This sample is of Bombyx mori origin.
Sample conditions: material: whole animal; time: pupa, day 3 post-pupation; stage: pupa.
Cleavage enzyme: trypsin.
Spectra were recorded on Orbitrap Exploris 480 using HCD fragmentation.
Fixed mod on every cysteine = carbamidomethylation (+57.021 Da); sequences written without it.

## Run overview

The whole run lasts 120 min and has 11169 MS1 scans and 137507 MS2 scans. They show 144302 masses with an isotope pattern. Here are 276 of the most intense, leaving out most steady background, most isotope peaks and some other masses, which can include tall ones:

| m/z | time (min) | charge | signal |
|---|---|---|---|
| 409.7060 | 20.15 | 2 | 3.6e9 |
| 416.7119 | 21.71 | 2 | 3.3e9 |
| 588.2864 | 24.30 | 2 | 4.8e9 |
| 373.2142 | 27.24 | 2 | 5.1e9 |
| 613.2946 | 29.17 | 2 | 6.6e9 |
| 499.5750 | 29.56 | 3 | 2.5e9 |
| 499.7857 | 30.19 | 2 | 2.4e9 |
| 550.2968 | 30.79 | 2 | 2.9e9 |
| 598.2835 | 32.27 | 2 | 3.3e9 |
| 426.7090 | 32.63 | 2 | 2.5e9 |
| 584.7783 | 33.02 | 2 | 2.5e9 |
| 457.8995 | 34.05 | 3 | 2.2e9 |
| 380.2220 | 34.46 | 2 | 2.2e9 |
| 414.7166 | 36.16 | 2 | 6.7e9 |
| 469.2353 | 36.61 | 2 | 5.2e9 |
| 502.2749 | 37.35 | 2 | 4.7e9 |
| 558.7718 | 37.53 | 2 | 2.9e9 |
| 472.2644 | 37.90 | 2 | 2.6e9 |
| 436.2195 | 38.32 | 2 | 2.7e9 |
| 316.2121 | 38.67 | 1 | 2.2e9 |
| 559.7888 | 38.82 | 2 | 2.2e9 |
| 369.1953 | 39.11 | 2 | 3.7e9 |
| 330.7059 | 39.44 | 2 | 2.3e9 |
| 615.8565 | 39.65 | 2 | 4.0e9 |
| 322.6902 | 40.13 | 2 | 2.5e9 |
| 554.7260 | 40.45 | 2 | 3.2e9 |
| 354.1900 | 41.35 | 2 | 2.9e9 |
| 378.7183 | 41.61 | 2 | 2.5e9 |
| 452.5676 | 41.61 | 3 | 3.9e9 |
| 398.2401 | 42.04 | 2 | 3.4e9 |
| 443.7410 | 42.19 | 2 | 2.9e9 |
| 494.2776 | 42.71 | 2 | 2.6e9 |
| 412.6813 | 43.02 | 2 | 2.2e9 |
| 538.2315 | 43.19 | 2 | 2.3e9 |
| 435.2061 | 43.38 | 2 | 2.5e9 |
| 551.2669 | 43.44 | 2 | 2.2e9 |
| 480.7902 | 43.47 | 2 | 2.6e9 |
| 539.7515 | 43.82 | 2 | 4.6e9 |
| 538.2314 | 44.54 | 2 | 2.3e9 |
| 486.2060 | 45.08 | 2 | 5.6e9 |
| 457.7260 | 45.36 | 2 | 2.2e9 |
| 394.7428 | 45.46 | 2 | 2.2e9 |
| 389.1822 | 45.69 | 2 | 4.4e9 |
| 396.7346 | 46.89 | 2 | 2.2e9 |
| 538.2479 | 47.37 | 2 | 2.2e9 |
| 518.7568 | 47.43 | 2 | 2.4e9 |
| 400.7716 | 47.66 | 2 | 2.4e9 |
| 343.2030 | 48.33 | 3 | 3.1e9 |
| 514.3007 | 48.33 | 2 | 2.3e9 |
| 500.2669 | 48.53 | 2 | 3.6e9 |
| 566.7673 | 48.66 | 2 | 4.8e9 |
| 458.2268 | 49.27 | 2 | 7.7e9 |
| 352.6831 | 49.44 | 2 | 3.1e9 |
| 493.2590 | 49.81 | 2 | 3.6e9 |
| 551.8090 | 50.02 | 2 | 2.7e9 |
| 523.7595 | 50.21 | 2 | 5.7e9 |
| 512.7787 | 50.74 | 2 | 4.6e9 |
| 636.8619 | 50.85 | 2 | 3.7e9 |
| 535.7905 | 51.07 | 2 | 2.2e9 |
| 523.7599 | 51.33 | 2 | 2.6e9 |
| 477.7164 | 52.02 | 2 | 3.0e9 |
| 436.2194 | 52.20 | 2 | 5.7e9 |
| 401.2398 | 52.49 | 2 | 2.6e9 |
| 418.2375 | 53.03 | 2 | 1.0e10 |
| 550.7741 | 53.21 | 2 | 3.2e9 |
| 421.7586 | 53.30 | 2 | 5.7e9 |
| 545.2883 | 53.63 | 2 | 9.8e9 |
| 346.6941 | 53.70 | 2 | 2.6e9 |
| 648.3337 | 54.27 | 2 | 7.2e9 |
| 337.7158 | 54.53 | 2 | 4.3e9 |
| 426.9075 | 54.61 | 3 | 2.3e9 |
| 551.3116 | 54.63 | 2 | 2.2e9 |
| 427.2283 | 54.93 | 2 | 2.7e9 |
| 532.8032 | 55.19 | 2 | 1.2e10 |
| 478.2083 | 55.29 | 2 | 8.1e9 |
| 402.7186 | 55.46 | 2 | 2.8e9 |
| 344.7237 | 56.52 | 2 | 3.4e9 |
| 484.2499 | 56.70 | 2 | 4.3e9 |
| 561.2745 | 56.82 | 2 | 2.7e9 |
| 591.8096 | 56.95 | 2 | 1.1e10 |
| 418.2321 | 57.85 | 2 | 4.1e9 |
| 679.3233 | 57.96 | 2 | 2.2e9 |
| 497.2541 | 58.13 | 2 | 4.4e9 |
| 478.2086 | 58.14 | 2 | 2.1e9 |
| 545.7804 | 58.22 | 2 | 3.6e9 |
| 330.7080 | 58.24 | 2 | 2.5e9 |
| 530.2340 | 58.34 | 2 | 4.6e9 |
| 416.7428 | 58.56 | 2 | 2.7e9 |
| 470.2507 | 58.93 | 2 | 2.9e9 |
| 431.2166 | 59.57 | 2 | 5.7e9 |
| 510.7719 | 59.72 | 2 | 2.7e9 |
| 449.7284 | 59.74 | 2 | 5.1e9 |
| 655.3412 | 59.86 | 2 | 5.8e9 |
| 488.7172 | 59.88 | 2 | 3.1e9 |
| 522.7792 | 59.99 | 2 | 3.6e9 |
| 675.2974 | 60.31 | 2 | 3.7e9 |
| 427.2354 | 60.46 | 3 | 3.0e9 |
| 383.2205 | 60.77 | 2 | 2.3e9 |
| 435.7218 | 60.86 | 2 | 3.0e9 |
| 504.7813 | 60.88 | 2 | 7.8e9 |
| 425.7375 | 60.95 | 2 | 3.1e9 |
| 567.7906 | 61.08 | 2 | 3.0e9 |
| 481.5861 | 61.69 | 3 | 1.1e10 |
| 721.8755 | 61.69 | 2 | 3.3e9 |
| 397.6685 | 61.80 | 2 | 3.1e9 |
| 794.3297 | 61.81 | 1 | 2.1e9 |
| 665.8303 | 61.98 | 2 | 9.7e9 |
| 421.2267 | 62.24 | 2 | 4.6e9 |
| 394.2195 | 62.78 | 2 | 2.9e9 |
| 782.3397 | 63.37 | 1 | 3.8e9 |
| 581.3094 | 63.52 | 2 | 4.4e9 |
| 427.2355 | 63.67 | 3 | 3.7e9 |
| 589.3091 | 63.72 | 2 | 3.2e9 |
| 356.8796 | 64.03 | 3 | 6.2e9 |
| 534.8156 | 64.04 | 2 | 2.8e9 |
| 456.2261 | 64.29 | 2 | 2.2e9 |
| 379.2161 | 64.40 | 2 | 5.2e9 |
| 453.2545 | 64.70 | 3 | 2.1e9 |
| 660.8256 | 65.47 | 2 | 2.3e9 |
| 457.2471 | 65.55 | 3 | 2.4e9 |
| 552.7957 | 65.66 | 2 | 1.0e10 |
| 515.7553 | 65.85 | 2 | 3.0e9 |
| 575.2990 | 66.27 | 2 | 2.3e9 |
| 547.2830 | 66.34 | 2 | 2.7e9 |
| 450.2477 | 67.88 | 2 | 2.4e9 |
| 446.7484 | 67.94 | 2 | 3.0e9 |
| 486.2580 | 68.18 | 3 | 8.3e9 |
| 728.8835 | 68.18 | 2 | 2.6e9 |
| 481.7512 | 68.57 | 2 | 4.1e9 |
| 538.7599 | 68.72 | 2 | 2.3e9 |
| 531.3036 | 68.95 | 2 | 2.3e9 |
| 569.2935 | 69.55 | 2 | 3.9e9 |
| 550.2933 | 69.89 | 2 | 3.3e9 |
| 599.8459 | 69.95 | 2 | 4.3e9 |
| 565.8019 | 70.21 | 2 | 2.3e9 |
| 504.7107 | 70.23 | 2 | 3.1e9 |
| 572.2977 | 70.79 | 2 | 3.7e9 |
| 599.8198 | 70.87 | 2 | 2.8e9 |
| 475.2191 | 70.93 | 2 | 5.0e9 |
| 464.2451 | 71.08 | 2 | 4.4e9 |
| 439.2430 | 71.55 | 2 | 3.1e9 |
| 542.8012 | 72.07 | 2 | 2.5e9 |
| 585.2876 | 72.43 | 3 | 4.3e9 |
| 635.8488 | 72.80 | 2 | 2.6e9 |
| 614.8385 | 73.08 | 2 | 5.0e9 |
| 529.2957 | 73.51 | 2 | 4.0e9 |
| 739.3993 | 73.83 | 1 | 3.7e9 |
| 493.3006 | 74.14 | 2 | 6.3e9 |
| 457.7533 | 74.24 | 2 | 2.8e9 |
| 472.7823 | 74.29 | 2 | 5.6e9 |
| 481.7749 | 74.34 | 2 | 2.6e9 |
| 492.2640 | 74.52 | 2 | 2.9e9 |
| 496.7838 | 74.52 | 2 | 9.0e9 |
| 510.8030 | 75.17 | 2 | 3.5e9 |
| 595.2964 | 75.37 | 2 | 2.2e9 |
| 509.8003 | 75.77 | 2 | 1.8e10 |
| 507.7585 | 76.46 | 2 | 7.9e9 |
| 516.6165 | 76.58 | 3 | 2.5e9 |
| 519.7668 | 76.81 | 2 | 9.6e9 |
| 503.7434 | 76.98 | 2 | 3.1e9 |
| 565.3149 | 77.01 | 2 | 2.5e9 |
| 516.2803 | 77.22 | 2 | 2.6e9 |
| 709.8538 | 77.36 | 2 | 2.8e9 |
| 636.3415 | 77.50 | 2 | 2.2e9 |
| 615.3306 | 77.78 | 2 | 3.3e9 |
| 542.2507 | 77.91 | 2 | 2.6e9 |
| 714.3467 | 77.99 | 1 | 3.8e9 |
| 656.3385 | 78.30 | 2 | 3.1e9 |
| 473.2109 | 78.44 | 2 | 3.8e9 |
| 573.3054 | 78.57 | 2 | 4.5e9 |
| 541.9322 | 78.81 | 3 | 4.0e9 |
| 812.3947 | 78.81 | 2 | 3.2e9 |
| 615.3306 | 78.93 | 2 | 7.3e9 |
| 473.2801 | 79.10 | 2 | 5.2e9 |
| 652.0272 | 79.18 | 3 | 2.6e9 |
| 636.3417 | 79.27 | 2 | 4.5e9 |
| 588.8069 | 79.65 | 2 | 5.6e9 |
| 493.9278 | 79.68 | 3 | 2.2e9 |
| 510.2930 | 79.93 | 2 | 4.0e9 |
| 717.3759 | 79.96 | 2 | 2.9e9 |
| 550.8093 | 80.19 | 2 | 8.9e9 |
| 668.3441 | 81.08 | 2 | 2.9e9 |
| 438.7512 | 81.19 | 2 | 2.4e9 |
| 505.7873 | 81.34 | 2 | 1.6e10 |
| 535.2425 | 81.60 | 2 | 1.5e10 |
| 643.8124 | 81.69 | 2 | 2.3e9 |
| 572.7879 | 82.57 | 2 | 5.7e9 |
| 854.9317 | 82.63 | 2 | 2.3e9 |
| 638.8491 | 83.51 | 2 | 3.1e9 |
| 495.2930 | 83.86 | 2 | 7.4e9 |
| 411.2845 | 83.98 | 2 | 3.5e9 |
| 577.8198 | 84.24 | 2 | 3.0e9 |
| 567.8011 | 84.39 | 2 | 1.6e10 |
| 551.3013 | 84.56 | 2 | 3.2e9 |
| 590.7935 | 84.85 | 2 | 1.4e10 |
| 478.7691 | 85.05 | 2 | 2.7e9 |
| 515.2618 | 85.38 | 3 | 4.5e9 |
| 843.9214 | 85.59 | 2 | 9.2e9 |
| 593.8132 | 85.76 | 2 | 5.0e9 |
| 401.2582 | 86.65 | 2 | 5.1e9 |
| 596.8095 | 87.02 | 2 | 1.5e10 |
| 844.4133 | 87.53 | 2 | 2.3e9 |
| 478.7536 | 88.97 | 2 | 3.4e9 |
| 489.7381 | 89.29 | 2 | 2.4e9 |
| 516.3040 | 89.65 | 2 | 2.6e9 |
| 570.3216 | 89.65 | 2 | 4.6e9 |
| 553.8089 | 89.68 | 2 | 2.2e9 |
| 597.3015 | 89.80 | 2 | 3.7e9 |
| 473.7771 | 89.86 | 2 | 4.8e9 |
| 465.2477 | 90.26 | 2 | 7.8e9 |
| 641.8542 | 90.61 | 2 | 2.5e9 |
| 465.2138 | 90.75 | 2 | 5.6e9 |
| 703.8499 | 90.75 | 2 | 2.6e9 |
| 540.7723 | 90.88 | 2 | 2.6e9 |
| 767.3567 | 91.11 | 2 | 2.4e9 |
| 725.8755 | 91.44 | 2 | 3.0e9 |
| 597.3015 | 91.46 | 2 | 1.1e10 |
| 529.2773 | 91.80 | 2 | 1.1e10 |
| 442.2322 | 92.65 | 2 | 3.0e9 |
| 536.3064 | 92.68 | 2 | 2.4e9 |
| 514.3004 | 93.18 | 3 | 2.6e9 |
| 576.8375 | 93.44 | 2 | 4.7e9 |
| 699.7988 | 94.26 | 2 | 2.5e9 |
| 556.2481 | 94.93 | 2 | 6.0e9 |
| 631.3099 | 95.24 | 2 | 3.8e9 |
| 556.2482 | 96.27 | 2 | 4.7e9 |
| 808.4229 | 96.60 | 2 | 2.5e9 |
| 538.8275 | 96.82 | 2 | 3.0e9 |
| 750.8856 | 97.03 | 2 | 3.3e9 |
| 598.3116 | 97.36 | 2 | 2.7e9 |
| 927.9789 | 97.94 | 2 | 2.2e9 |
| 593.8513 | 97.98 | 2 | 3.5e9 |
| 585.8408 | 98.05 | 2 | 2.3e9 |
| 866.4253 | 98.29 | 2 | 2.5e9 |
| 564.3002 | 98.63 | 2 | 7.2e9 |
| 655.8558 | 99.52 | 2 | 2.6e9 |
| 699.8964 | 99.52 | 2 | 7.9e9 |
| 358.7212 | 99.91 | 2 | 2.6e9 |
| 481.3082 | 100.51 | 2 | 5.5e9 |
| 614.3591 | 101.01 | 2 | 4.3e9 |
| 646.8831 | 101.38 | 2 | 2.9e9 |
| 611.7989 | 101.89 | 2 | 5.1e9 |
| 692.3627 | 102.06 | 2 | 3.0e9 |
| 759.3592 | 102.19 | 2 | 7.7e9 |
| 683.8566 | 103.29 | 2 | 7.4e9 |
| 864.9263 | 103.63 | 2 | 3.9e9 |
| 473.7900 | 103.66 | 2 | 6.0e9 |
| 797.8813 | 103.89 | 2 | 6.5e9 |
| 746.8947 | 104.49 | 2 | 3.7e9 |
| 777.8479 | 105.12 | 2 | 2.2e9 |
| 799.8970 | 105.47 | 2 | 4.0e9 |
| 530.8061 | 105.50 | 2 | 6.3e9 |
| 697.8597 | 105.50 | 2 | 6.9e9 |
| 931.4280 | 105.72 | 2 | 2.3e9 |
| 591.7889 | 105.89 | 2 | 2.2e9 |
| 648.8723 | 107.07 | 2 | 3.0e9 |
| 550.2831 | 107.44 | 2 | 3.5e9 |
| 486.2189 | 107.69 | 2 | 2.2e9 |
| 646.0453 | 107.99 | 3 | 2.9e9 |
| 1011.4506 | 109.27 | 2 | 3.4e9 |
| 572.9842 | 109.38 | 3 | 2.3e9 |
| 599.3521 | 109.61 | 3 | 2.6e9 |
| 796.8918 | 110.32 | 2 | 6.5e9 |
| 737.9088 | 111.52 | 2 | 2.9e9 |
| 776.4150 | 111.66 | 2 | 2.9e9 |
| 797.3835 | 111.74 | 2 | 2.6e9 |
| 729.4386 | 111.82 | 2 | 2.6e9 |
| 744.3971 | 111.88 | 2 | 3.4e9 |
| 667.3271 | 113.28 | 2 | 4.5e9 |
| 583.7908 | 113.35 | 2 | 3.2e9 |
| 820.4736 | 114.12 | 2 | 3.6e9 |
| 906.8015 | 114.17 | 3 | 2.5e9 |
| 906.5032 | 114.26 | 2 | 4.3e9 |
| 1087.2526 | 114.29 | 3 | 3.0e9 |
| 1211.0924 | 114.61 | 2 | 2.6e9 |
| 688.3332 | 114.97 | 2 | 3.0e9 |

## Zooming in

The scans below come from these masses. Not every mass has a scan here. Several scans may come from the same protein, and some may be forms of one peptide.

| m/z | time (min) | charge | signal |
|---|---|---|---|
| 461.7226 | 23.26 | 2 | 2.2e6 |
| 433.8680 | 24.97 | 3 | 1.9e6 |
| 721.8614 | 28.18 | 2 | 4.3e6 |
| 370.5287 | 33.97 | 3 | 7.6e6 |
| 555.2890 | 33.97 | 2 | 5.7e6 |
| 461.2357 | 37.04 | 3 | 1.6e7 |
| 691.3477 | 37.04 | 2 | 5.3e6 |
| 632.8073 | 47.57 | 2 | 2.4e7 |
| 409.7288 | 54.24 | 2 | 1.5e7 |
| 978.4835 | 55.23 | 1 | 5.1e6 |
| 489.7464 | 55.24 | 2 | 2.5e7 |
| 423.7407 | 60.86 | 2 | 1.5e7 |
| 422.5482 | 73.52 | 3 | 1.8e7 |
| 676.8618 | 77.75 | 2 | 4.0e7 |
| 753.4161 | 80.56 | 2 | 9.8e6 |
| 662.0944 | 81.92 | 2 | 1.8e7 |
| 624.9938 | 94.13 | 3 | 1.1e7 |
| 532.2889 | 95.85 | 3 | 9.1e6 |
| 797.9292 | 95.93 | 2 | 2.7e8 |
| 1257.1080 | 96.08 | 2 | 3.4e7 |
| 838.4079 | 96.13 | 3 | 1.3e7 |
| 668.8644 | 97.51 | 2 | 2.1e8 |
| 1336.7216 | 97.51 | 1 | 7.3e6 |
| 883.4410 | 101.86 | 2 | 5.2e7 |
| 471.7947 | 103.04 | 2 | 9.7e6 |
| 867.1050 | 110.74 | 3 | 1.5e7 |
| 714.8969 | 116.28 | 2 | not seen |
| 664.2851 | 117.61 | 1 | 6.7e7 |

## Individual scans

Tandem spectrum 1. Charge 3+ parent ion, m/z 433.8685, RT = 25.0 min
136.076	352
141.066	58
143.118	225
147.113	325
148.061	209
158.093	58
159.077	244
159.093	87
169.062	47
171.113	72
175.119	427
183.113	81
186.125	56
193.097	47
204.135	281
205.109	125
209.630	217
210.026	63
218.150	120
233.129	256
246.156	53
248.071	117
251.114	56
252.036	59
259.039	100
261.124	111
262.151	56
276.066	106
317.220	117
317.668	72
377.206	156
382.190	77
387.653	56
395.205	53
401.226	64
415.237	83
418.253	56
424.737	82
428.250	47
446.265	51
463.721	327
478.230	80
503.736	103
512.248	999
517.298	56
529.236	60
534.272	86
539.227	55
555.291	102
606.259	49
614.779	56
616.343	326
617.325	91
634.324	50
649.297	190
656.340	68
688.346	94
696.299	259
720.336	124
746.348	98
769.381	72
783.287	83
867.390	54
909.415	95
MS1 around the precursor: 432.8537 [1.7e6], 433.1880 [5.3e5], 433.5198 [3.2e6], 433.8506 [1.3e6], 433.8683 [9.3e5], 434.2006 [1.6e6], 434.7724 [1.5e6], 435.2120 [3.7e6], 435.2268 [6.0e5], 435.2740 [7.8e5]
Peptide: ASDHGAEDAEIGK (90%)
Source protein: Glycoprotein-N-acetylgalactosamine 3-beta-galactosyltransferase 1 (A0A8R2DLL5)
Explained peaks: 147.113 = y1, 204.135 = y2, 159.077 = b2, 317.220 = y3, 783.287 = b8, 141.066 = b2-H2O, 517.298 = y5, 186.125 = y2-H2O, 614.779 = y12++, 539.227 = b6, 446.265 = y4, 606.259 = y12-NH3++, 428.250 = y4-H2O

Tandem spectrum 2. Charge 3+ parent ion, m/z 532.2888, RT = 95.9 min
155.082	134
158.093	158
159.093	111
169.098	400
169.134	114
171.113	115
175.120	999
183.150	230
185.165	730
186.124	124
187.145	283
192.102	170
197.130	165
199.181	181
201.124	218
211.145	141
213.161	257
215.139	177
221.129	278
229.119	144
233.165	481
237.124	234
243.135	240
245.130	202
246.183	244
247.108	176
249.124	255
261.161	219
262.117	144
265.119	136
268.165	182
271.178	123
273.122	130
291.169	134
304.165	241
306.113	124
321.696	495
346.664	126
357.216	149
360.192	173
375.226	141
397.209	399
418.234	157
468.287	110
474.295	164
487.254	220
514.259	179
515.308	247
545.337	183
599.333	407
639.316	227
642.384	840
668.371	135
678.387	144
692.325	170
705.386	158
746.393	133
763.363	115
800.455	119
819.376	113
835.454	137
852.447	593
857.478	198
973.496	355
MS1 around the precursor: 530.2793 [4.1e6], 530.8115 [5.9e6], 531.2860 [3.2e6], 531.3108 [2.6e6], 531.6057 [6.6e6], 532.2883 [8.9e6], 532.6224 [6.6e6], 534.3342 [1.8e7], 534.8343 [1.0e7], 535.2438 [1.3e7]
Peptide: YTLFNVGSAPAVEVK (99%)
Source protein: Translocon-associated protein subunit beta (732862, Q2F5V9)
Explained peaks: 642.384 = y6, 321.696 = y6++, 397.209 = internal PAVE, 246.183 = y2, 237.124 = a2, 639.316 = b5, 857.478 = y9, 545.337 = y5, 268.165 = internal PAV, 247.108 = b2-H2O, 360.192 = b3-H2O, 474.295 = y4, 357.216 = y7++, 375.226 = y3, 265.119 = b2, 800.455 = y8

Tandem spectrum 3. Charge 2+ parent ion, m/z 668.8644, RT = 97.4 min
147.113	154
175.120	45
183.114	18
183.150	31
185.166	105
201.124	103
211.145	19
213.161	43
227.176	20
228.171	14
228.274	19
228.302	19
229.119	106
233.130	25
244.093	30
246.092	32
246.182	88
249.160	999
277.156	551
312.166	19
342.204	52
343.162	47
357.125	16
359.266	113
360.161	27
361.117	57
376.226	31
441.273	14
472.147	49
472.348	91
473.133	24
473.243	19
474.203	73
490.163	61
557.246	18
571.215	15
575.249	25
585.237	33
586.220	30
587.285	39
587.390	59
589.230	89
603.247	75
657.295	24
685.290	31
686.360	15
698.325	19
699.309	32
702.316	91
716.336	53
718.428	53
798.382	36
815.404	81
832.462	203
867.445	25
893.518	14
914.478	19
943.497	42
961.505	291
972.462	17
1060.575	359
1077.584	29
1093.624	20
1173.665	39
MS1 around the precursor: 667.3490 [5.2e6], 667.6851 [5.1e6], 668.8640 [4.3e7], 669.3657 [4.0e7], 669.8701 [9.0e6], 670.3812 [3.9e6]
Peptide: YLVENMDILVK (99%)
Source protein: Translocon-associated protein subunit beta (732862, Q2F5V9)
Explained peaks: 249.160 = a2, 277.156 = b2, 1060.575 = y9, 961.505 = y8, 832.462 = y7, 147.113 = y1, 359.266 = y3, 229.119 = internal VE, 185.166 = internal LV-CO, 201.124 = internal VE-CO, 472.348 = y4, 246.182 = y2, 474.203 = internal VENM, 490.163 = internal ENMD, 361.117 = internal NMD, 342.204 = internal LVE, 343.162 = internal VEN, 213.161 = internal LV, 943.497 = y8-H2O, 1173.665 = y10, 246.092 = internal NM, 376.226 = b3, 244.093 = internal EN, 360.161 = internal MDI, 227.176 = internal IL, 473.243 = internal MDIL, 441.273 = internal DILV, 228.171 = y2-H2O

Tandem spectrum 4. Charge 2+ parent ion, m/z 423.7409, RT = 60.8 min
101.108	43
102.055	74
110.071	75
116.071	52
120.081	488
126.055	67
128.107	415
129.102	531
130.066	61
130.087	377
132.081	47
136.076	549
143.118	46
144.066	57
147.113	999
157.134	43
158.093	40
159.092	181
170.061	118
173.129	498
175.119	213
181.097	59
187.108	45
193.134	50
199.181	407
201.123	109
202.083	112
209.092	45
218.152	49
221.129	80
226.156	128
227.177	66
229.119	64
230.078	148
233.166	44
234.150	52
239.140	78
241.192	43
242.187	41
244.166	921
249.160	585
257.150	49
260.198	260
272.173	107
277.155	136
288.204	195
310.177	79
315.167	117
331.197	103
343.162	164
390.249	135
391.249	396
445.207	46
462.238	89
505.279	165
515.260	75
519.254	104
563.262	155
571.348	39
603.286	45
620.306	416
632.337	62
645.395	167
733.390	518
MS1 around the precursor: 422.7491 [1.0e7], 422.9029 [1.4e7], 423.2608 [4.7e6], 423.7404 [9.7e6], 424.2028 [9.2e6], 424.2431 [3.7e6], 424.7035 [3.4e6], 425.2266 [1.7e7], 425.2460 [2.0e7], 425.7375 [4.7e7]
Peptide: ILDNFPK (85%)
Explained peaks: 147.113 = y1, 244.166 = y2, 129.102 = y1-H2O, 733.390 = y6, 120.081 = immonium F, 620.306 = y5, 199.181 = a2, 130.087 = y1-NH3, 505.279 = y4, 343.162 = internal LDN, 226.156 = y2-H2O, 227.177 = b2, 101.108 = immonium K

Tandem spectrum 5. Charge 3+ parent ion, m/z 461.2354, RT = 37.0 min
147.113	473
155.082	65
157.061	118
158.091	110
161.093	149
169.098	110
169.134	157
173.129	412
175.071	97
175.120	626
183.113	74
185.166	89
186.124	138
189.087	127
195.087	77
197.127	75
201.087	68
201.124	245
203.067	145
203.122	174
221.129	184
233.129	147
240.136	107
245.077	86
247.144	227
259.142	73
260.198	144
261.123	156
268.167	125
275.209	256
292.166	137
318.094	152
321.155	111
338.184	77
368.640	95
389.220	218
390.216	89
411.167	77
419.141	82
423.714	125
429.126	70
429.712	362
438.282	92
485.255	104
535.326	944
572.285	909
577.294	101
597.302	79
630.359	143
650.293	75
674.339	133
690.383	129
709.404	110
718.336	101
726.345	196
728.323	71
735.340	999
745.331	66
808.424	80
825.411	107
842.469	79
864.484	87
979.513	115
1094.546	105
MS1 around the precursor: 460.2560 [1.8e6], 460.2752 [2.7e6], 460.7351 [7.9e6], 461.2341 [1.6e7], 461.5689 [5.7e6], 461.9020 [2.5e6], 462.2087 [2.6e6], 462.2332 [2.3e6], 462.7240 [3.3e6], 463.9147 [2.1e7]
Peptide: VTSDDESIPYKK (99%)
Source protein: Protein mesh (H9JIQ1)
Explained peaks: 535.326 = y4, 147.113 = y1, 173.129 = a2, 275.209 = y2, 201.124 = b2, 389.220 = internal PYK, 318.094 = internal SDD, 268.167 = y4++, 979.513 = y8, 1094.546 = y9, 864.484 = y7, 419.141 = internal TSDD, 183.113 = b2-H2O

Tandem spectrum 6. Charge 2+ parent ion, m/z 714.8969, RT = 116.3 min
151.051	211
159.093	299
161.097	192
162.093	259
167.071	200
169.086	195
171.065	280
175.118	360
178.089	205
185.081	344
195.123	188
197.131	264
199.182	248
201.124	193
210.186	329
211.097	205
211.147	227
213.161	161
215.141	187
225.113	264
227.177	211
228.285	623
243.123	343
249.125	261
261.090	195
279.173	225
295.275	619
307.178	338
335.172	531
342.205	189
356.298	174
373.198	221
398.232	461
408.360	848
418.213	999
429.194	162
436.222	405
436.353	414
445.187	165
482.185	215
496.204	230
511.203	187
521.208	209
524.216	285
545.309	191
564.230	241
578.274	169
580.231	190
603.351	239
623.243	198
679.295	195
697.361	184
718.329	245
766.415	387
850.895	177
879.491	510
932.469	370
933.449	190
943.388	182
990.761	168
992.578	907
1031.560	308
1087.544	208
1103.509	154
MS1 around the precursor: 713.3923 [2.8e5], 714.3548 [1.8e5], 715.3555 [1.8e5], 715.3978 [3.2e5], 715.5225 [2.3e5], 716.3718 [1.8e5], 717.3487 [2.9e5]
Peptide: no peptide assigned

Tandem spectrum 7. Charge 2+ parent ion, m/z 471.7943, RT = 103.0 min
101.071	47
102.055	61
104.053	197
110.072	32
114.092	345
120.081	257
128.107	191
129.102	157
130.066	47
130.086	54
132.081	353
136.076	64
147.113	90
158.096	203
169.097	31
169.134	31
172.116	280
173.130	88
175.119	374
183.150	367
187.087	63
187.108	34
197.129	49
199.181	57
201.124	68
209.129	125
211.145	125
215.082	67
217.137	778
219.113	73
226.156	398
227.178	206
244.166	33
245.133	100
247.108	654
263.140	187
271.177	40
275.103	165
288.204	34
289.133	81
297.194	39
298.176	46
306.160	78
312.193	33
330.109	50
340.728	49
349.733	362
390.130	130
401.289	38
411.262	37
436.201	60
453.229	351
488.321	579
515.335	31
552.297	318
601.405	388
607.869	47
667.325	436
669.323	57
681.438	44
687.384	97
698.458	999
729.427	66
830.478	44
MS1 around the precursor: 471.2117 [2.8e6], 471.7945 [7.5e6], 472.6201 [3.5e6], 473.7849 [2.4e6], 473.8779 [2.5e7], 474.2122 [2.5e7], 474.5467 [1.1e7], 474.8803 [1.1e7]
Peptide: MLPLSLLR (99%)
Source protein: U6 snRNA-associated Sm-like protein LSm4 (101745795, A0A8R2AQS2)
Explained peaks: 698.458 = y6, 217.137 = a2, 488.321 = y4, 601.405 = y5, 175.119 = y1, 349.733 = y6++, 104.053 = immonium M, 245.133 = b2, 340.728 = y6-H2O++, 298.176 = internal PLS, 681.438 = y6-NH3, 271.177 = y2-NH3, 401.289 = y3, 411.262 = internal LPLS, 288.204 = y2

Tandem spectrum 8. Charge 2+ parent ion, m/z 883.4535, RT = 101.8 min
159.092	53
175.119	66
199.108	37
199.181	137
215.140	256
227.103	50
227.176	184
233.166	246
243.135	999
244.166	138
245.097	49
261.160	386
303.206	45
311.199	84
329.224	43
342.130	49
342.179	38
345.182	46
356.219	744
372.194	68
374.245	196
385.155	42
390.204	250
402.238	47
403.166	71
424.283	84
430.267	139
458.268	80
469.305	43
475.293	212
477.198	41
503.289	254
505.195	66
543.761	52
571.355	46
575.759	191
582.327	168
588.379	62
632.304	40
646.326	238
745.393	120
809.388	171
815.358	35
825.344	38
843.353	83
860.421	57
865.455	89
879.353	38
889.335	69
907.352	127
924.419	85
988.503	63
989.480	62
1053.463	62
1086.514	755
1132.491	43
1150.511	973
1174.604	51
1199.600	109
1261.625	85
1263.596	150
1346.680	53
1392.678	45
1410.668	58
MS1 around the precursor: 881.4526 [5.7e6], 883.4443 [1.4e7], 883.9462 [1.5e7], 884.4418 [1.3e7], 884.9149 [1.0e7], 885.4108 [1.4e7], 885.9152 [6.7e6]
Peptide: LLFMSSVEDSNLPSVK (75%)
Source protein: Glycoprotein-N-acetylgalactosamine 3-beta-galactosyltransferase 1 (A0A8R2DLL5), if the peptide is right
Explained peaks: 374.245 = b3, 227.176 = b2, 430.267 = y4, 199.181 = a2, 1261.625 = y12, 988.503 = y9, 1174.604 = y11, 1392.678 = y13
Looks chimeric with: LELFLPEDYPM(+15.99)SAPK, 2+, precursor 883.44. Ions: 243.135 = b2, 244.166 = y2, 356.219 = b3, 402.238 = y4, 503.289 = b4, 646.326 = y6, 809.388 = y7, 924.419 = y8, 1053.463 = y9, 1150.511 = y10, 1263.596 = y11, 1410.668 = y12

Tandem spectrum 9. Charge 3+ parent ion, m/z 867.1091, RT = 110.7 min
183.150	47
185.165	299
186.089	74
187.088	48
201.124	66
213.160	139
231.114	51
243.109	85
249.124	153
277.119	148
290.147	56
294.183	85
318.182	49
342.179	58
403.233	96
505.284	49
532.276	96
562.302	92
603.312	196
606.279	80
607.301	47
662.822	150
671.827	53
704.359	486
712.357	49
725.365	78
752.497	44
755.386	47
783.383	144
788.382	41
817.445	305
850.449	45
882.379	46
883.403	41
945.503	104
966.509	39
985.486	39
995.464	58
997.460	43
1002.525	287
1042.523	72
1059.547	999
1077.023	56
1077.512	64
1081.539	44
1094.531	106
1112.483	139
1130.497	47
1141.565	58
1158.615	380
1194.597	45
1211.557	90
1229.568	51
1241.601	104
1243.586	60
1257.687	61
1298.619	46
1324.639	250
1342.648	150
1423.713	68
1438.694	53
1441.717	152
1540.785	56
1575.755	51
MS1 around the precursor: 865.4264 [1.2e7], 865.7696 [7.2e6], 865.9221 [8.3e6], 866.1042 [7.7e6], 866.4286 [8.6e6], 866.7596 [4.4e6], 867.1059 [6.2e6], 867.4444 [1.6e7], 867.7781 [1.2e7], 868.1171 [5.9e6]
Peptide: LVDNGFHPDVFTVVGGQLTAEIDR (99%)
Source protein: Translocon-associated protein subunit beta (732862, Q2F5V9)
Explained peaks: 1059.547 = y10, 704.359 = y6, 1158.615 = y11, 817.445 = y7, 185.165 = a2, 1002.525 = y9, 1324.639 = b12-H2O, 603.312 = y5, 249.124 = internal FT, 1441.717 = b13, 662.822 = b12-H2O++, 1342.648 = b12, 783.383 = b7, 213.160 = b2, 1094.531 = b10, 1241.601 = b11, 945.503 = y8, 532.276 = y4, 403.233 = y3, 243.109 = internal GGQ, 186.089 = internal GQ, 1042.523 = y10-NH3, 1423.713 = b13-H2O, 201.124 = internal TV, 1077.512 = b10-NH3, 1257.687 = y12, 995.464 = b9, 342.179 = internal VGGQ, 290.147 = y2, 1540.785 = b14, 671.827 = b12++, 231.114 = internal FT-H2O, 712.357 = b13-H2O++, 755.386 = a7

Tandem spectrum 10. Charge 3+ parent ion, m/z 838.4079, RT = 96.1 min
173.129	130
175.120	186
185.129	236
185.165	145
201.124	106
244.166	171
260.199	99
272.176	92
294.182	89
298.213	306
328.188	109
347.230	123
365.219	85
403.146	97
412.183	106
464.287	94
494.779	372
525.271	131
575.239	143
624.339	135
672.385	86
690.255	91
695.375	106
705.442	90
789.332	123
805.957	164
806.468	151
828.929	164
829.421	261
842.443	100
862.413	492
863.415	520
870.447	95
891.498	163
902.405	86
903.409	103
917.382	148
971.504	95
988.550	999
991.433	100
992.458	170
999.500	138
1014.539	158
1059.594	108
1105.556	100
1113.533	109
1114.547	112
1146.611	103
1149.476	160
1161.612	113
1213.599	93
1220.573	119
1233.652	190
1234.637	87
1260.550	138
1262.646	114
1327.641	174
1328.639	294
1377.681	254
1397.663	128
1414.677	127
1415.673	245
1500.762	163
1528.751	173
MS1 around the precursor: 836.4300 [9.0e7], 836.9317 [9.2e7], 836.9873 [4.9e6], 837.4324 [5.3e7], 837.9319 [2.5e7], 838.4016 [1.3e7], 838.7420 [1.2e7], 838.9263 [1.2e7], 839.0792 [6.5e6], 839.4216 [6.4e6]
Peptide: ASEDATDVQYSISSAPGEGAIVAFK (99%)
Source protein: Translocon-associated protein subunit beta (732862, Q2F5V9)
Explained peaks: 988.550 = y10, 494.779 = y10++, 1233.652 = y13, 891.498 = y9, 1149.476 = b11-H2O, 917.382 = b9, 575.239 = b6, 525.271 = internal PGEGAI, 789.332 = b8, 1113.533 = y22++, 1059.594 = y11, 412.183 = internal PGEGA, 1146.611 = y12, 403.146 = b4, 971.504 = y10-NH3, 464.287 = y4, 690.255 = b7, 705.442 = y7, 294.182 = y2, 365.219 = y3

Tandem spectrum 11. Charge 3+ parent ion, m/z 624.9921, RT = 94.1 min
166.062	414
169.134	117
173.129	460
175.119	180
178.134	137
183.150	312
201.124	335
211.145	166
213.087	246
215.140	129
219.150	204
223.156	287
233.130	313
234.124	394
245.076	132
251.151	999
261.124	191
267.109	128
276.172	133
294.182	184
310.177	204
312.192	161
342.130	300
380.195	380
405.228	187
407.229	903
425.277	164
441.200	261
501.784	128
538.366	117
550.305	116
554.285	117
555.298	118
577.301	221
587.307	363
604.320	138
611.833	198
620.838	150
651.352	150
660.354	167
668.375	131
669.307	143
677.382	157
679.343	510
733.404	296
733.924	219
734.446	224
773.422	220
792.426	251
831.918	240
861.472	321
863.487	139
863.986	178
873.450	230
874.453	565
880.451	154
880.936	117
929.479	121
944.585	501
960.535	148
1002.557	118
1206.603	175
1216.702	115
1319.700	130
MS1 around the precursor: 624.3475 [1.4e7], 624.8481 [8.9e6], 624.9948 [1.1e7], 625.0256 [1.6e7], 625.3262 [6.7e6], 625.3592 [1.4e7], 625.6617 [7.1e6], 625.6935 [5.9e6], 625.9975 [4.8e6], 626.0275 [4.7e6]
Peptide: IPDEVIDMVKEETQVK (90%)
Source protein: U6 snRNA-associated Sm-like protein LSm4 (101745795, A0A8R2AQS2)
Explained peaks: 587.307 = y5-NH3, 861.472 = y7, 183.150 = a2, 831.918 = y14++, 1206.603 = y10, 660.354 = y11++, 211.145 = b2, 880.451 = y15++, 651.352 = y11-H2O++, 960.535 = y8, 604.320 = y5, 1319.700 = y11, 554.285 = b5
Looks chimeric with: LHELGELHPLTLLPYK, 3+, precursor 625.02. Ions: 251.151 = b2, 310.177 = y2, 380.195 = b3, 407.229 = y3, 550.305 = b5, 679.343 = b6, 734.446 = y6, 792.426 = b7, 944.585 = y8

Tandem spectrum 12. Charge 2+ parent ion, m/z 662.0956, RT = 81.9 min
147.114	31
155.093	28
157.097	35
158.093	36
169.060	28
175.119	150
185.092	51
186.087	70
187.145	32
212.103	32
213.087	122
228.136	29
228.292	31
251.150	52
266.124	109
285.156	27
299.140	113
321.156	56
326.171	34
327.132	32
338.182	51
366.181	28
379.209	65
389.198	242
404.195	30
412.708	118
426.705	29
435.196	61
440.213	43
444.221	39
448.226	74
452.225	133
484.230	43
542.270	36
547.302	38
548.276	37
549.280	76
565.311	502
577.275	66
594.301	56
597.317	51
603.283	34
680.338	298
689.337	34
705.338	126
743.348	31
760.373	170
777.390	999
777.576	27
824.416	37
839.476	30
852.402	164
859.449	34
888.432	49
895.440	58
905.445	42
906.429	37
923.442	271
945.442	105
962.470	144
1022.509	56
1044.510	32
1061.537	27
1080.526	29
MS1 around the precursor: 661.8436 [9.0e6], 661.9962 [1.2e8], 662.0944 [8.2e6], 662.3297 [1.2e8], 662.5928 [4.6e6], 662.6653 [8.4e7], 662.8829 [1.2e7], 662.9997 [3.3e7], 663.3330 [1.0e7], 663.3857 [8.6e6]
Peptide: no reliable match
A peptide near this m/z would explain some peaks: YYLHQFAVGQPDLNYR, 3+, precursor 662.00. Ions: 175.119 = y1, 327.132 = b2, 338.182 = y2, 452.225 = y3, 565.311 = y4, 577.275 = b4, 680.338 = y5, 705.338 = b5, 777.390 = y6, 852.402 = b6, 905.445 = y7, 923.442 = b7, 962.470 = y8, 1022.509 = b8, 1061.537 = y9

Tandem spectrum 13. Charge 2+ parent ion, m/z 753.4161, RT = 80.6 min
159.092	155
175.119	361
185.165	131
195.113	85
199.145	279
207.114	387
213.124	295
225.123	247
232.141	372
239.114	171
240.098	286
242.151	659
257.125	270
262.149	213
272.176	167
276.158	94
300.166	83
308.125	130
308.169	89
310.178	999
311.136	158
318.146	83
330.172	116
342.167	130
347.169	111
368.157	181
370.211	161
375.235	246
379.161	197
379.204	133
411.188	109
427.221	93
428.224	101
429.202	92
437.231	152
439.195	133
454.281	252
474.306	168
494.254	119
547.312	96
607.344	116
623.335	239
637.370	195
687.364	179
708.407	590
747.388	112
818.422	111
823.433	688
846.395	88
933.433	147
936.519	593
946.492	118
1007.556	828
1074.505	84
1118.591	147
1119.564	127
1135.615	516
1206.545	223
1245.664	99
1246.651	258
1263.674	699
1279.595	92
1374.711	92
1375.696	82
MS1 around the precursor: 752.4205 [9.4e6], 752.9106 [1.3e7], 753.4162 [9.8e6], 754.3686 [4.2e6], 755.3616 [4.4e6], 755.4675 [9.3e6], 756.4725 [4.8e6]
Peptide: no reliable match

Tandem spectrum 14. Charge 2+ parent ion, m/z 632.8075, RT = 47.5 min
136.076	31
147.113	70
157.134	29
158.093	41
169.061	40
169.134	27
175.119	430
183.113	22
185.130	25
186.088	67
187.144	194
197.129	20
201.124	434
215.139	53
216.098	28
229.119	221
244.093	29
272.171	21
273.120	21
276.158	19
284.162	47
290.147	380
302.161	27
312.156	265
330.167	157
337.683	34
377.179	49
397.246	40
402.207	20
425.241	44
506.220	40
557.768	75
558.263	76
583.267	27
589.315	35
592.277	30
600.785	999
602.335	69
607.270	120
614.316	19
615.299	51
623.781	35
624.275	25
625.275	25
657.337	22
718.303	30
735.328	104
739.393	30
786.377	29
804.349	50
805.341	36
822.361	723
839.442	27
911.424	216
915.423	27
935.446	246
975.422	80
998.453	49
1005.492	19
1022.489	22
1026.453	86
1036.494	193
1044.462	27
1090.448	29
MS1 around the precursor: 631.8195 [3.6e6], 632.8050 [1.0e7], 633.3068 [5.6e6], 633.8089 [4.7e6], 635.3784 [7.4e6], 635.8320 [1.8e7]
Peptide: DLTISQTESDR (99%)
Source protein: Facilitated trehalose transporter Tret1 (Tret1, A9ZSY3)
Explained peaks: 822.361 = y7, 201.124 = a2, 175.119 = y1, 290.147 = y2, 312.156 = b3-H2O, 935.446 = y8, 229.119 = b2, 187.144 = internal LT-CO, 1036.494 = y9, 330.167 = b3, 607.270 = y5, 735.328 = y6, 215.139 = internal LT, 804.349 = y7-H2O, 377.179 = y3, 425.241 = b4-H2O, 158.093 = y1-NH3, 506.220 = y4, 805.341 = y7-NH3, 718.303 = y6-NH3, 216.098 = internal SQ, 273.120 = y2-NH3, 197.129 = internal LT-H2O

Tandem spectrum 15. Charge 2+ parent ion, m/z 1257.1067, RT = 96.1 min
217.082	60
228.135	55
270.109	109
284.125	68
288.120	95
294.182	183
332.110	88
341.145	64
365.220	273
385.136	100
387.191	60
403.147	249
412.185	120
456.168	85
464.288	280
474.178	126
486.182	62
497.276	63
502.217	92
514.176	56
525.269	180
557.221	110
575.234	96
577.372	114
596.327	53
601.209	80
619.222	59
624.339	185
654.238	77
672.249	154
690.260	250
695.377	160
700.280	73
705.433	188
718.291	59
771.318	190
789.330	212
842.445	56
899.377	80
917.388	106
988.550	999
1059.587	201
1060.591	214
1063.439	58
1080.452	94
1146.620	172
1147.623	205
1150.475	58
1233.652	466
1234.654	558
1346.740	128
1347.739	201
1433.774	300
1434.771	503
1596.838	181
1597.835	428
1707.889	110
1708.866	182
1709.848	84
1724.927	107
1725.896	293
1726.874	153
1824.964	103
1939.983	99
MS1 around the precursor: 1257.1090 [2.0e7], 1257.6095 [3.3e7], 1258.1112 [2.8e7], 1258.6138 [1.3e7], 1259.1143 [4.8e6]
Same neutral mass as scan 10, at another charge and at about the same time. Shared peaks include scan 10's y2, y3, y4, y7, y10, y11, y12 and y13.
Peptide: ASEDATDVQYSISSAPGEGAIVAFK (99%)
Source protein: Translocon-associated protein subunit beta (732862, Q2F5V9)
Explained peaks: 988.550 = y10, 1234.654 = y13 isotope, 1434.771 = y15 isotope, 1233.652 = y13, 1433.774 = y15, 464.288 = y4, 365.220 = y3, 690.260 = b7, 403.147 = b4, 1060.591 = y11 isotope, 789.330 = b8, 1147.623 = y12 isotope, 1347.739 = y14 isotope, 1059.587 = y11, 771.318 = b8-H2O, 705.433 = y7, 294.182 = y2, 1596.838 = y16, 525.269 = internal PGEGAI, 1146.620 = y12, 672.249 = b7-H2O, 1346.740 = y14, 412.185 = internal PGEGA, 577.372 = y5, 557.221 = b6-H2O, 270.109 = b3-H2O, 917.388 = b9, 385.136 = b4-H2O, 575.234 = b6, 288.120 = b3, 1080.452 = b10, 332.110 = internal SED, 899.377 = b9-H2O, 284.125 = internal PGE, 341.145 = internal PGEG, 217.082 = internal SE, 387.191 = internal ATDV, 228.135 = internal VQ

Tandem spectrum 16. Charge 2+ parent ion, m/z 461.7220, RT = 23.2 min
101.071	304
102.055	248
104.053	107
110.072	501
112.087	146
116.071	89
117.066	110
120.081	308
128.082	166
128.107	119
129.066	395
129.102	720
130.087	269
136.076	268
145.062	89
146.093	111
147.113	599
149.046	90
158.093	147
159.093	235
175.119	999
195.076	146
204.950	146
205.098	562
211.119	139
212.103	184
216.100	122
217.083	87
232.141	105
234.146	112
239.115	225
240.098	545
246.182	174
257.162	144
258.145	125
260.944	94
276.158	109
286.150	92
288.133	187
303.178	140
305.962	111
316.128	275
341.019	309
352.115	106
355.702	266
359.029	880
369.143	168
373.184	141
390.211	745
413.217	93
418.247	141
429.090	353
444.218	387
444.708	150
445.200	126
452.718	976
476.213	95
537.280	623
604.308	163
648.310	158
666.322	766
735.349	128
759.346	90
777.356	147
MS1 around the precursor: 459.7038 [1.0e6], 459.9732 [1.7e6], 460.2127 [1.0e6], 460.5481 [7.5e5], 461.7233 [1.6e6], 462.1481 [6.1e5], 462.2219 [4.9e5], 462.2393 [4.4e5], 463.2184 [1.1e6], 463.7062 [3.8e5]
Peptide: QQEFSQR (99%)
Source protein: Protein mesh (H9JIQ1)
Explained peaks: 175.119 = y1, 452.718 = p-H2O++, 666.322 = y5, 390.211 = y3, 537.280 = y4, 240.098 = b2-NH3, 120.081 = immonium F, 101.071 = a1, 102.055 = immonium E, 239.115 = b2-H2O, 369.143 = b3-NH3, 648.310 = y5-H2O, 777.356 = y6-NH3, 158.093 = y1-NH3, 112.087 = immonium R-NH3, 373.184 = y3-NH3, 303.178 = y2, 286.150 = y2-NH3

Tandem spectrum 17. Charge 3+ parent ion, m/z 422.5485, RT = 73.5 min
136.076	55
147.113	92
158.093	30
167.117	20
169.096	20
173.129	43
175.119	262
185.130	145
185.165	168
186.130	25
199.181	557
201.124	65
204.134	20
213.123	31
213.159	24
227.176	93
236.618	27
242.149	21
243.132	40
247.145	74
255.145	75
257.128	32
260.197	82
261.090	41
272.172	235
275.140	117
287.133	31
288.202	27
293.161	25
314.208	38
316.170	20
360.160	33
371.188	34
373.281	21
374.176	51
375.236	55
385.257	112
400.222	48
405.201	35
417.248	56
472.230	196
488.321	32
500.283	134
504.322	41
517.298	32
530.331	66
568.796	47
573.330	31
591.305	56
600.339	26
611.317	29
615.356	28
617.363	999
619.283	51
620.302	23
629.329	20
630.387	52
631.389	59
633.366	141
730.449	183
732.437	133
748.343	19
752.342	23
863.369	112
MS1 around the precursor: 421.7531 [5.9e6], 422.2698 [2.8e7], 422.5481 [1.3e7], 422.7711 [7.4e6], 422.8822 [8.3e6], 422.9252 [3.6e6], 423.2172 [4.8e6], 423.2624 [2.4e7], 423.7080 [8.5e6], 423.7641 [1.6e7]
Peptide: EGFRFEDLPR (99%)
Source protein: Protein mesh (H9JIQ1)
Explained peaks: 175.119 = y1, 272.172 = y2, 472.230 = b4-H2O, 500.283 = y4, 385.257 = y3, 863.369 = b7-H2O, 255.145 = y2-NH3, 568.796 = y9++, 158.093 = y1-NH3, 611.317 = y5-H2O, 236.618 = b4-H2O++, 629.329 = y5, 748.343 = b6-H2O

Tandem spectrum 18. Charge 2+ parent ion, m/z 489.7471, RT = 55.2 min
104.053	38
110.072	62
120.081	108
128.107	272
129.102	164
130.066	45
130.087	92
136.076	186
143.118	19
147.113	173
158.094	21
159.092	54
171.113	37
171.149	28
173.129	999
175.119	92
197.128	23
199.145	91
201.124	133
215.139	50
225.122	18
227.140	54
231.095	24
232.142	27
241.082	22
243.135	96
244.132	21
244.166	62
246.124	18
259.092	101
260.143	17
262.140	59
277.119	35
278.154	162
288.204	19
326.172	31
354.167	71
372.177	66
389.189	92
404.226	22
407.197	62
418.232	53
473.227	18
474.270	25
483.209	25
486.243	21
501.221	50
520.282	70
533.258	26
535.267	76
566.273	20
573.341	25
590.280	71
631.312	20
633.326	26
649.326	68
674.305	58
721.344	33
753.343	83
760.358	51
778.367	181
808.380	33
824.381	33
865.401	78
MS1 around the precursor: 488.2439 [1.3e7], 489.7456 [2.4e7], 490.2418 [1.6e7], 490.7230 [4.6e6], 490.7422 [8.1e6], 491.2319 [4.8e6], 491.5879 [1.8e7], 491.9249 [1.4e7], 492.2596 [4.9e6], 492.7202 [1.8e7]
Peptide: SLEEIEMK (99%)
Source protein: Facilitated trehalose transporter Tret1 (Tret1, A9ZSY3)
Explained peaks: 173.129 = a2, 778.367 = y6, 147.113 = y1, 129.102 = y1-H2O, 278.154 = y2, 201.124 = b2, 259.092 = internal EE, 243.135 = internal LE, 130.087 = y1-NH3, 389.189 = y3-H2O, 354.167 = internal LEE-H2O, 520.282 = y4, 649.326 = y5, 372.177 = internal LEE, 407.197 = y3, 760.358 = y6-H2O, 501.221 = internal EEIE, 215.139 = internal LE-CO, 104.053 = immonium M, 241.082 = internal EE-H2O, 631.312 = y5-H2O, 225.122 = internal LE-H2O, 260.143 = y2-H2O

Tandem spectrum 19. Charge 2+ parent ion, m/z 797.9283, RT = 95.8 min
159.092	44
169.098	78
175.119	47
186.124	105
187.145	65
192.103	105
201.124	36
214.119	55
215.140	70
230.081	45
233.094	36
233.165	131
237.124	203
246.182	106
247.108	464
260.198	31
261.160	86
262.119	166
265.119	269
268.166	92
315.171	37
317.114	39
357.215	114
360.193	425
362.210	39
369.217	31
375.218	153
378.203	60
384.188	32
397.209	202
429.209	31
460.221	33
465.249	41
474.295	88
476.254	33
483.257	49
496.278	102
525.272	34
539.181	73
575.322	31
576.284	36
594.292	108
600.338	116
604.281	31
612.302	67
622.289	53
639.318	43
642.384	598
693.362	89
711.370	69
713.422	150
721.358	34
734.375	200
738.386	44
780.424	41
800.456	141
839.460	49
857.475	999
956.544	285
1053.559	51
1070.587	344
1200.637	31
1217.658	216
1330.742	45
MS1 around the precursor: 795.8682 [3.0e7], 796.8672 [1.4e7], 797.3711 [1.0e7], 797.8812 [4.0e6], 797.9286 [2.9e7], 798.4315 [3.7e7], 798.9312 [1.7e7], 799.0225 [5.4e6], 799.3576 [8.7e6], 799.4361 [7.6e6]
Same neutral mass as scan 2, at another charge and at about the same time. The peaks in common include scan 2's b2, b5, y2, y4, y6, y7++, y8 and y9.
Peptide: YTLFNVGSAPAVEVK (99%)
Source protein: Translocon-associated protein subunit beta (732862, Q2F5V9)
Explained peaks: 857.475 = y9, 642.384 = y6, 247.108 = b2-H2O, 360.193 = b3-H2O, 1070.587 = y11, 956.544 = y10, 265.119 = b2, 1217.658 = y12, 237.124 = a2, 397.209 = internal PAVE, 262.119 = internal FN, 713.422 = y7, 800.456 = y8, 233.165 = internal LF-CO, 357.215 = y7++, 246.182 = y2, 186.124 = internal NV-CO, 496.278 = internal PAVEV, 268.166 = internal PAV, 474.295 = y4, 261.160 = internal LF, 169.098 = internal AP, 215.140 = internal TL, 187.145 = internal TL-CO, 378.203 = b3, 214.119 = internal NV, 622.289 = b5-NH3, 1053.559 = y11-NH3, 839.460 = y9-H2O, 1330.742 = y13, 738.386 = b6, 639.318 = b5, 362.210 = internal TLF, 721.358 = b6-NH3, 525.272 = b4, 476.254 = internal TLFN, 1200.637 = y12-NH3

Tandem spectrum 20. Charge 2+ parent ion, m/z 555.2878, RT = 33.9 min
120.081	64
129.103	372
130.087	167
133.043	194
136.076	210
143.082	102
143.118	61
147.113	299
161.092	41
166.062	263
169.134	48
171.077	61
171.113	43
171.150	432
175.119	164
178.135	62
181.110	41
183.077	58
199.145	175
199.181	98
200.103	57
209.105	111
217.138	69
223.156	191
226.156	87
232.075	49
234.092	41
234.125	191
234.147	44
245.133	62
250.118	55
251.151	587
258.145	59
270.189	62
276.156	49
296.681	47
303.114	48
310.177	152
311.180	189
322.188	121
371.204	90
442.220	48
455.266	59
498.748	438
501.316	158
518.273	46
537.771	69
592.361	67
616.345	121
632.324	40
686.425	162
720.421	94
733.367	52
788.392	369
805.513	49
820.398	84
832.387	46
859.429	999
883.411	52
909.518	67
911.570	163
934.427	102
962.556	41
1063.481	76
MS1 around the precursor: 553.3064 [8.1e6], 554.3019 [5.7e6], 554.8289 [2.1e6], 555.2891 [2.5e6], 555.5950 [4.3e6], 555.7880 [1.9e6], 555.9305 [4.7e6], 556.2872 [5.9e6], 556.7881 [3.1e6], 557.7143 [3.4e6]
Peptide: LHAGDDAVGVR (99%)
Source protein: Nudix hydrolase domain-containing protein (A0A8R2ARX2)
Explained peaks: 859.429 = y9, 251.151 = b2, 498.748 = y10++, 788.392 = y8, 223.156 = a2, 175.119 = y1, 501.316 = y5, 616.345 = y6, 322.188 = b3

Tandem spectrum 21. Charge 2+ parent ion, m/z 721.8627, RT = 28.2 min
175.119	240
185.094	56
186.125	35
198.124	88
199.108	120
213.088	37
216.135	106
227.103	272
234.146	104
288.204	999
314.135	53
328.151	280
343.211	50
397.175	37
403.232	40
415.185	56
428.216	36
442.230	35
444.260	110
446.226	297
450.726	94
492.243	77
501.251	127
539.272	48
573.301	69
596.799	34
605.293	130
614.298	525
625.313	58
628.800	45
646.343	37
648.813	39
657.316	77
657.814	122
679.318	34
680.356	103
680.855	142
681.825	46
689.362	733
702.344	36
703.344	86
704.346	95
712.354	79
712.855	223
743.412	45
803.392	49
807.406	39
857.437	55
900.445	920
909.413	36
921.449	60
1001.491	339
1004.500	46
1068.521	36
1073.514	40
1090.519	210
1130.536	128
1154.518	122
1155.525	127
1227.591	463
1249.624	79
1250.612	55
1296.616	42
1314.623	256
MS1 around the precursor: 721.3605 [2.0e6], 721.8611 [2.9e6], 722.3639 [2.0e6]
Peptide: KSPETPTEETPAR (99%)
Source protein: Protein mesh (H9JIQ1)
Explained peaks: 900.445 = y8, 614.298 = y11++, 1227.591 = y11, 1001.491 = y9, 328.151 = internal PET, 227.103 = internal PE, 1314.623 = y12, 175.119 = y1, 712.855 = p-H2O++, 605.293 = y11-H2O++, 1130.536 = y10, 501.251 = y9++, 657.814 = y12++, 199.108 = b2-NH3, 444.260 = y4, 216.135 = b2, 450.726 = y8++, 198.124 = b2-H2O, 492.243 = y9-H2O++, 573.301 = y5, 185.094 = internal SP, 415.185 = internal SPET, 314.135 = internal SPE, 343.211 = y3, 803.392 = y7, 1296.616 = y12-H2O, 648.813 = y12-H2O++, 702.344 = y6, 442.230 = b4

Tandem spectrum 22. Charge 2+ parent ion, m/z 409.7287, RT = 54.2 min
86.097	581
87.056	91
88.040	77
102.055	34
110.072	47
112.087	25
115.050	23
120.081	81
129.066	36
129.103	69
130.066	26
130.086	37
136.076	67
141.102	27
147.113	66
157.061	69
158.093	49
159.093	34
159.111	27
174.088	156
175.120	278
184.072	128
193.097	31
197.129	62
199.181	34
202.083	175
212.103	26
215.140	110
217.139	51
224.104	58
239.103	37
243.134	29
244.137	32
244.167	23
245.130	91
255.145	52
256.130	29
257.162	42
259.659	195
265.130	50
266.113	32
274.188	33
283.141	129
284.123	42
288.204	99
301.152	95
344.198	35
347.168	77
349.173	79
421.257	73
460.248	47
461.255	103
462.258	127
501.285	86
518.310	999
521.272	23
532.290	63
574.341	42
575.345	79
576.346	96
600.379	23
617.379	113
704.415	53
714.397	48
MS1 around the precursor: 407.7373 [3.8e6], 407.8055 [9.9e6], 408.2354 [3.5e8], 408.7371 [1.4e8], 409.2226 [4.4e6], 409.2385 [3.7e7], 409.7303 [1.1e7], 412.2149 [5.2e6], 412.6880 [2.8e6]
Peptide: NSVPFVR (99%)
Source protein: Facilitated trehalose transporter Tret1 (Tret1, A9ZSY3)
Explained peaks: 518.310 = y4, 175.120 = y1, 259.659 = y4++, 202.083 = b2, 174.088 = a2, 283.141 = b3-H2O, 184.072 = b2-H2O, 617.379 = y5, 301.152 = b3, 245.130 = internal PF, 87.056 = a1, 501.285 = y4-NH3, 120.081 = immonium F, 421.257 = y3, 197.129 = internal VP, 704.415 = y6, 158.093 = y1-NH3, 284.123 = b3-NH3, 257.162 = y2-NH3, 344.198 = y6-NH3++, 274.188 = y2, 112.087 = immonium R-NH3

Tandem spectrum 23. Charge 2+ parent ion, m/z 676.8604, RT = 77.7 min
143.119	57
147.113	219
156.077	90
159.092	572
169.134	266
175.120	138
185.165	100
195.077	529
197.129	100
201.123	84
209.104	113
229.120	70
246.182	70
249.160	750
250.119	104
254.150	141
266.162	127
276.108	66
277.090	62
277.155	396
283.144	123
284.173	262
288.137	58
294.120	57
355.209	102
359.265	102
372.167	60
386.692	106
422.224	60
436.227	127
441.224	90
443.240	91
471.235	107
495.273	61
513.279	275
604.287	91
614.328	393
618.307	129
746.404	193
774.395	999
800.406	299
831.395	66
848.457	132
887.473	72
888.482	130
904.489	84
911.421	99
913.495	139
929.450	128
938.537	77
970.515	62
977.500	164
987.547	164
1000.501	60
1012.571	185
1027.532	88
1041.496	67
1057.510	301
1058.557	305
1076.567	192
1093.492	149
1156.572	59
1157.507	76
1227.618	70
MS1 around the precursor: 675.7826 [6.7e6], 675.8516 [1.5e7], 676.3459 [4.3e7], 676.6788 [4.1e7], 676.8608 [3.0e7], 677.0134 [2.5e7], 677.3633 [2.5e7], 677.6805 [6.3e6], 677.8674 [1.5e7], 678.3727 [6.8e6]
Compared with scan 3, this peptide measures about 15.99 Da heavier. Shared peaks include that scan's b2, y1, y2 and y3. Moved by the same mass: scan 3's y7 to 848.457, y8 to 977.500, y9 to 1076.567.
Peptide: YLVENM(+15.99)DILVK (99%)
Source protein: Translocon-associated protein subunit beta (732862, Q2F5V9)
Explained peaks: 249.160 = a2, 277.155 = b2, 1058.557 = y9-H2O, 147.113 = y1, 1076.567 = y9, 1012.571 = y9-CH4SO, 977.500 = y8, 913.495 = y8-CH4SO, 848.457 = y7, 359.265 = y3, 246.182 = y2
Looks chimeric with: VAYHFGVPVGAEWTGTAHK, 3+, precursor 676.34. Ions: 284.173 = y2, 355.209 = y3, 471.235 = b4, 513.279 = y5, 614.328 = y6, 618.307 = b5, 774.395 = b7, 800.406 = y7, 929.450 = y8, 970.515 = b9, 1027.532 = b10, 1057.510 = y10, 1156.572 = y11, 1227.618 = b12

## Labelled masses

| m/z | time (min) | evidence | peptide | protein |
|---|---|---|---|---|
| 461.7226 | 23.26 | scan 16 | QQEFSQR | Protein mesh (H9JIQ1) |
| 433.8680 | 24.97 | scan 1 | ASDHGAEDAEIGK | Glycoprotein-N-acetylgalactosamine 3-beta-galactosyltransferase 1 (A0A8R2DLL5) |
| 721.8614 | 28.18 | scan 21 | KSPETPTEETPAR | Protein mesh (H9JIQ1) |
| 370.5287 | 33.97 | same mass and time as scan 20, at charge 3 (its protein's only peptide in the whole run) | LHAGDDAVGVR | Nudix hydrolase domain-containing protein (A0A8R2ARX2) (rests on one peptide) |
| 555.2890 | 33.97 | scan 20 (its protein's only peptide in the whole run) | LHAGDDAVGVR | Nudix hydrolase domain-containing protein (A0A8R2ARX2) (rests on one peptide) |
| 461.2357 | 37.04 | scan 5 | VTSDDESIPYKK | Protein mesh (H9JIQ1) |
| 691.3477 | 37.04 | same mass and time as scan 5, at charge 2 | VTSDDESIPYKK | Protein mesh (H9JIQ1) |
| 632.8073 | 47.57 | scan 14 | DLTISQTESDR | Tret1 |
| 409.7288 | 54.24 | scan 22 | NSVPFVR | Tret1 |
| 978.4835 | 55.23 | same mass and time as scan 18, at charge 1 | SLEEIEMK | Tret1 |
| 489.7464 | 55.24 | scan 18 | SLEEIEMK | Tret1 |
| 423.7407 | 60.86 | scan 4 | ILDNFPK | - |
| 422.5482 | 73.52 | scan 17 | EGFRFEDLPR | Protein mesh (H9JIQ1) |
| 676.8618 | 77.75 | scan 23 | YLVENM(+15.99)DILVK | Translocon-associated protein subunit beta (Q2F5V9) |
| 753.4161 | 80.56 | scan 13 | unassigned | - |
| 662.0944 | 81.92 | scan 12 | unassigned | - |
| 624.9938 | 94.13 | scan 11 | IPDEVIDMVKEETQVK | U6 snRNA-associated Sm-like protein LSm4 (A0A8R2AQS2) |
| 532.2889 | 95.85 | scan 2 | YTLFNVGSAPAVEVK | Translocon-associated protein subunit beta (Q2F5V9) |
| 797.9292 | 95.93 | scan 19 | YTLFNVGSAPAVEVK | Translocon-associated protein subunit beta (Q2F5V9) |
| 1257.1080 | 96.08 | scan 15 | ASEDATDVQYSISSAPGEGAIVAFK | Translocon-associated protein subunit beta (Q2F5V9) |
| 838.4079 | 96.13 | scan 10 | ASEDATDVQYSISSAPGEGAIVAFK | Translocon-associated protein subunit beta (Q2F5V9) |
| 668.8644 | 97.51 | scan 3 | YLVENMDILVK | Translocon-associated protein subunit beta (Q2F5V9) |
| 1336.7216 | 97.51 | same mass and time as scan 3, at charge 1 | YLVENMDILVK | Translocon-associated protein subunit beta (Q2F5V9) |
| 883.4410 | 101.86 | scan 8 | LLFMSSVEDSNLPSVK (uncertain) | Glycoprotein-N-acetylgalactosamine 3-beta-galactosyltransferase 1 (A0A8R2DLL5), if the peptide is right |
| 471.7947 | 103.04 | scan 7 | MLPLSLLR | U6 snRNA-associated Sm-like protein LSm4 (A0A8R2AQS2) |
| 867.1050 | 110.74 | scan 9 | LVDNGFHPDVFTVVGGQLTAEIDR | Translocon-associated protein subunit beta (Q2F5V9) |
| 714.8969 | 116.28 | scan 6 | unassigned | - |
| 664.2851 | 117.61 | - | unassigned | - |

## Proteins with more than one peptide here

- Scans 2, 3, 9, 10, 15, 19 and 23: 4 peptides of Translocon-associated protein subunit beta (732862, Q2F5V9). These scans cover residues 37-86 and 118-142 of its 190 residues.
- Scans 5, 16, 17 and 21: 4 peptides of Protein mesh (H9JIQ1). These scans cover residues 1171-1177, 1214-1223, 1255-1267 and 1525-1536 of its 1583 residues.
- Scans 7 and 11: 2 peptides of U6 snRNA-associated Sm-like protein LSm4 (101745795, A0A8R2AQS2). These scans cover residues 1-8 and 71-86 of its 139 residues.
- Scans 14, 18 and 22: 3 peptides of Facilitated trehalose transporter Tret1 (Tret1, A9ZSY3). These scans cover residues 12-18, 259-269 and 479-486 of its 505 residues.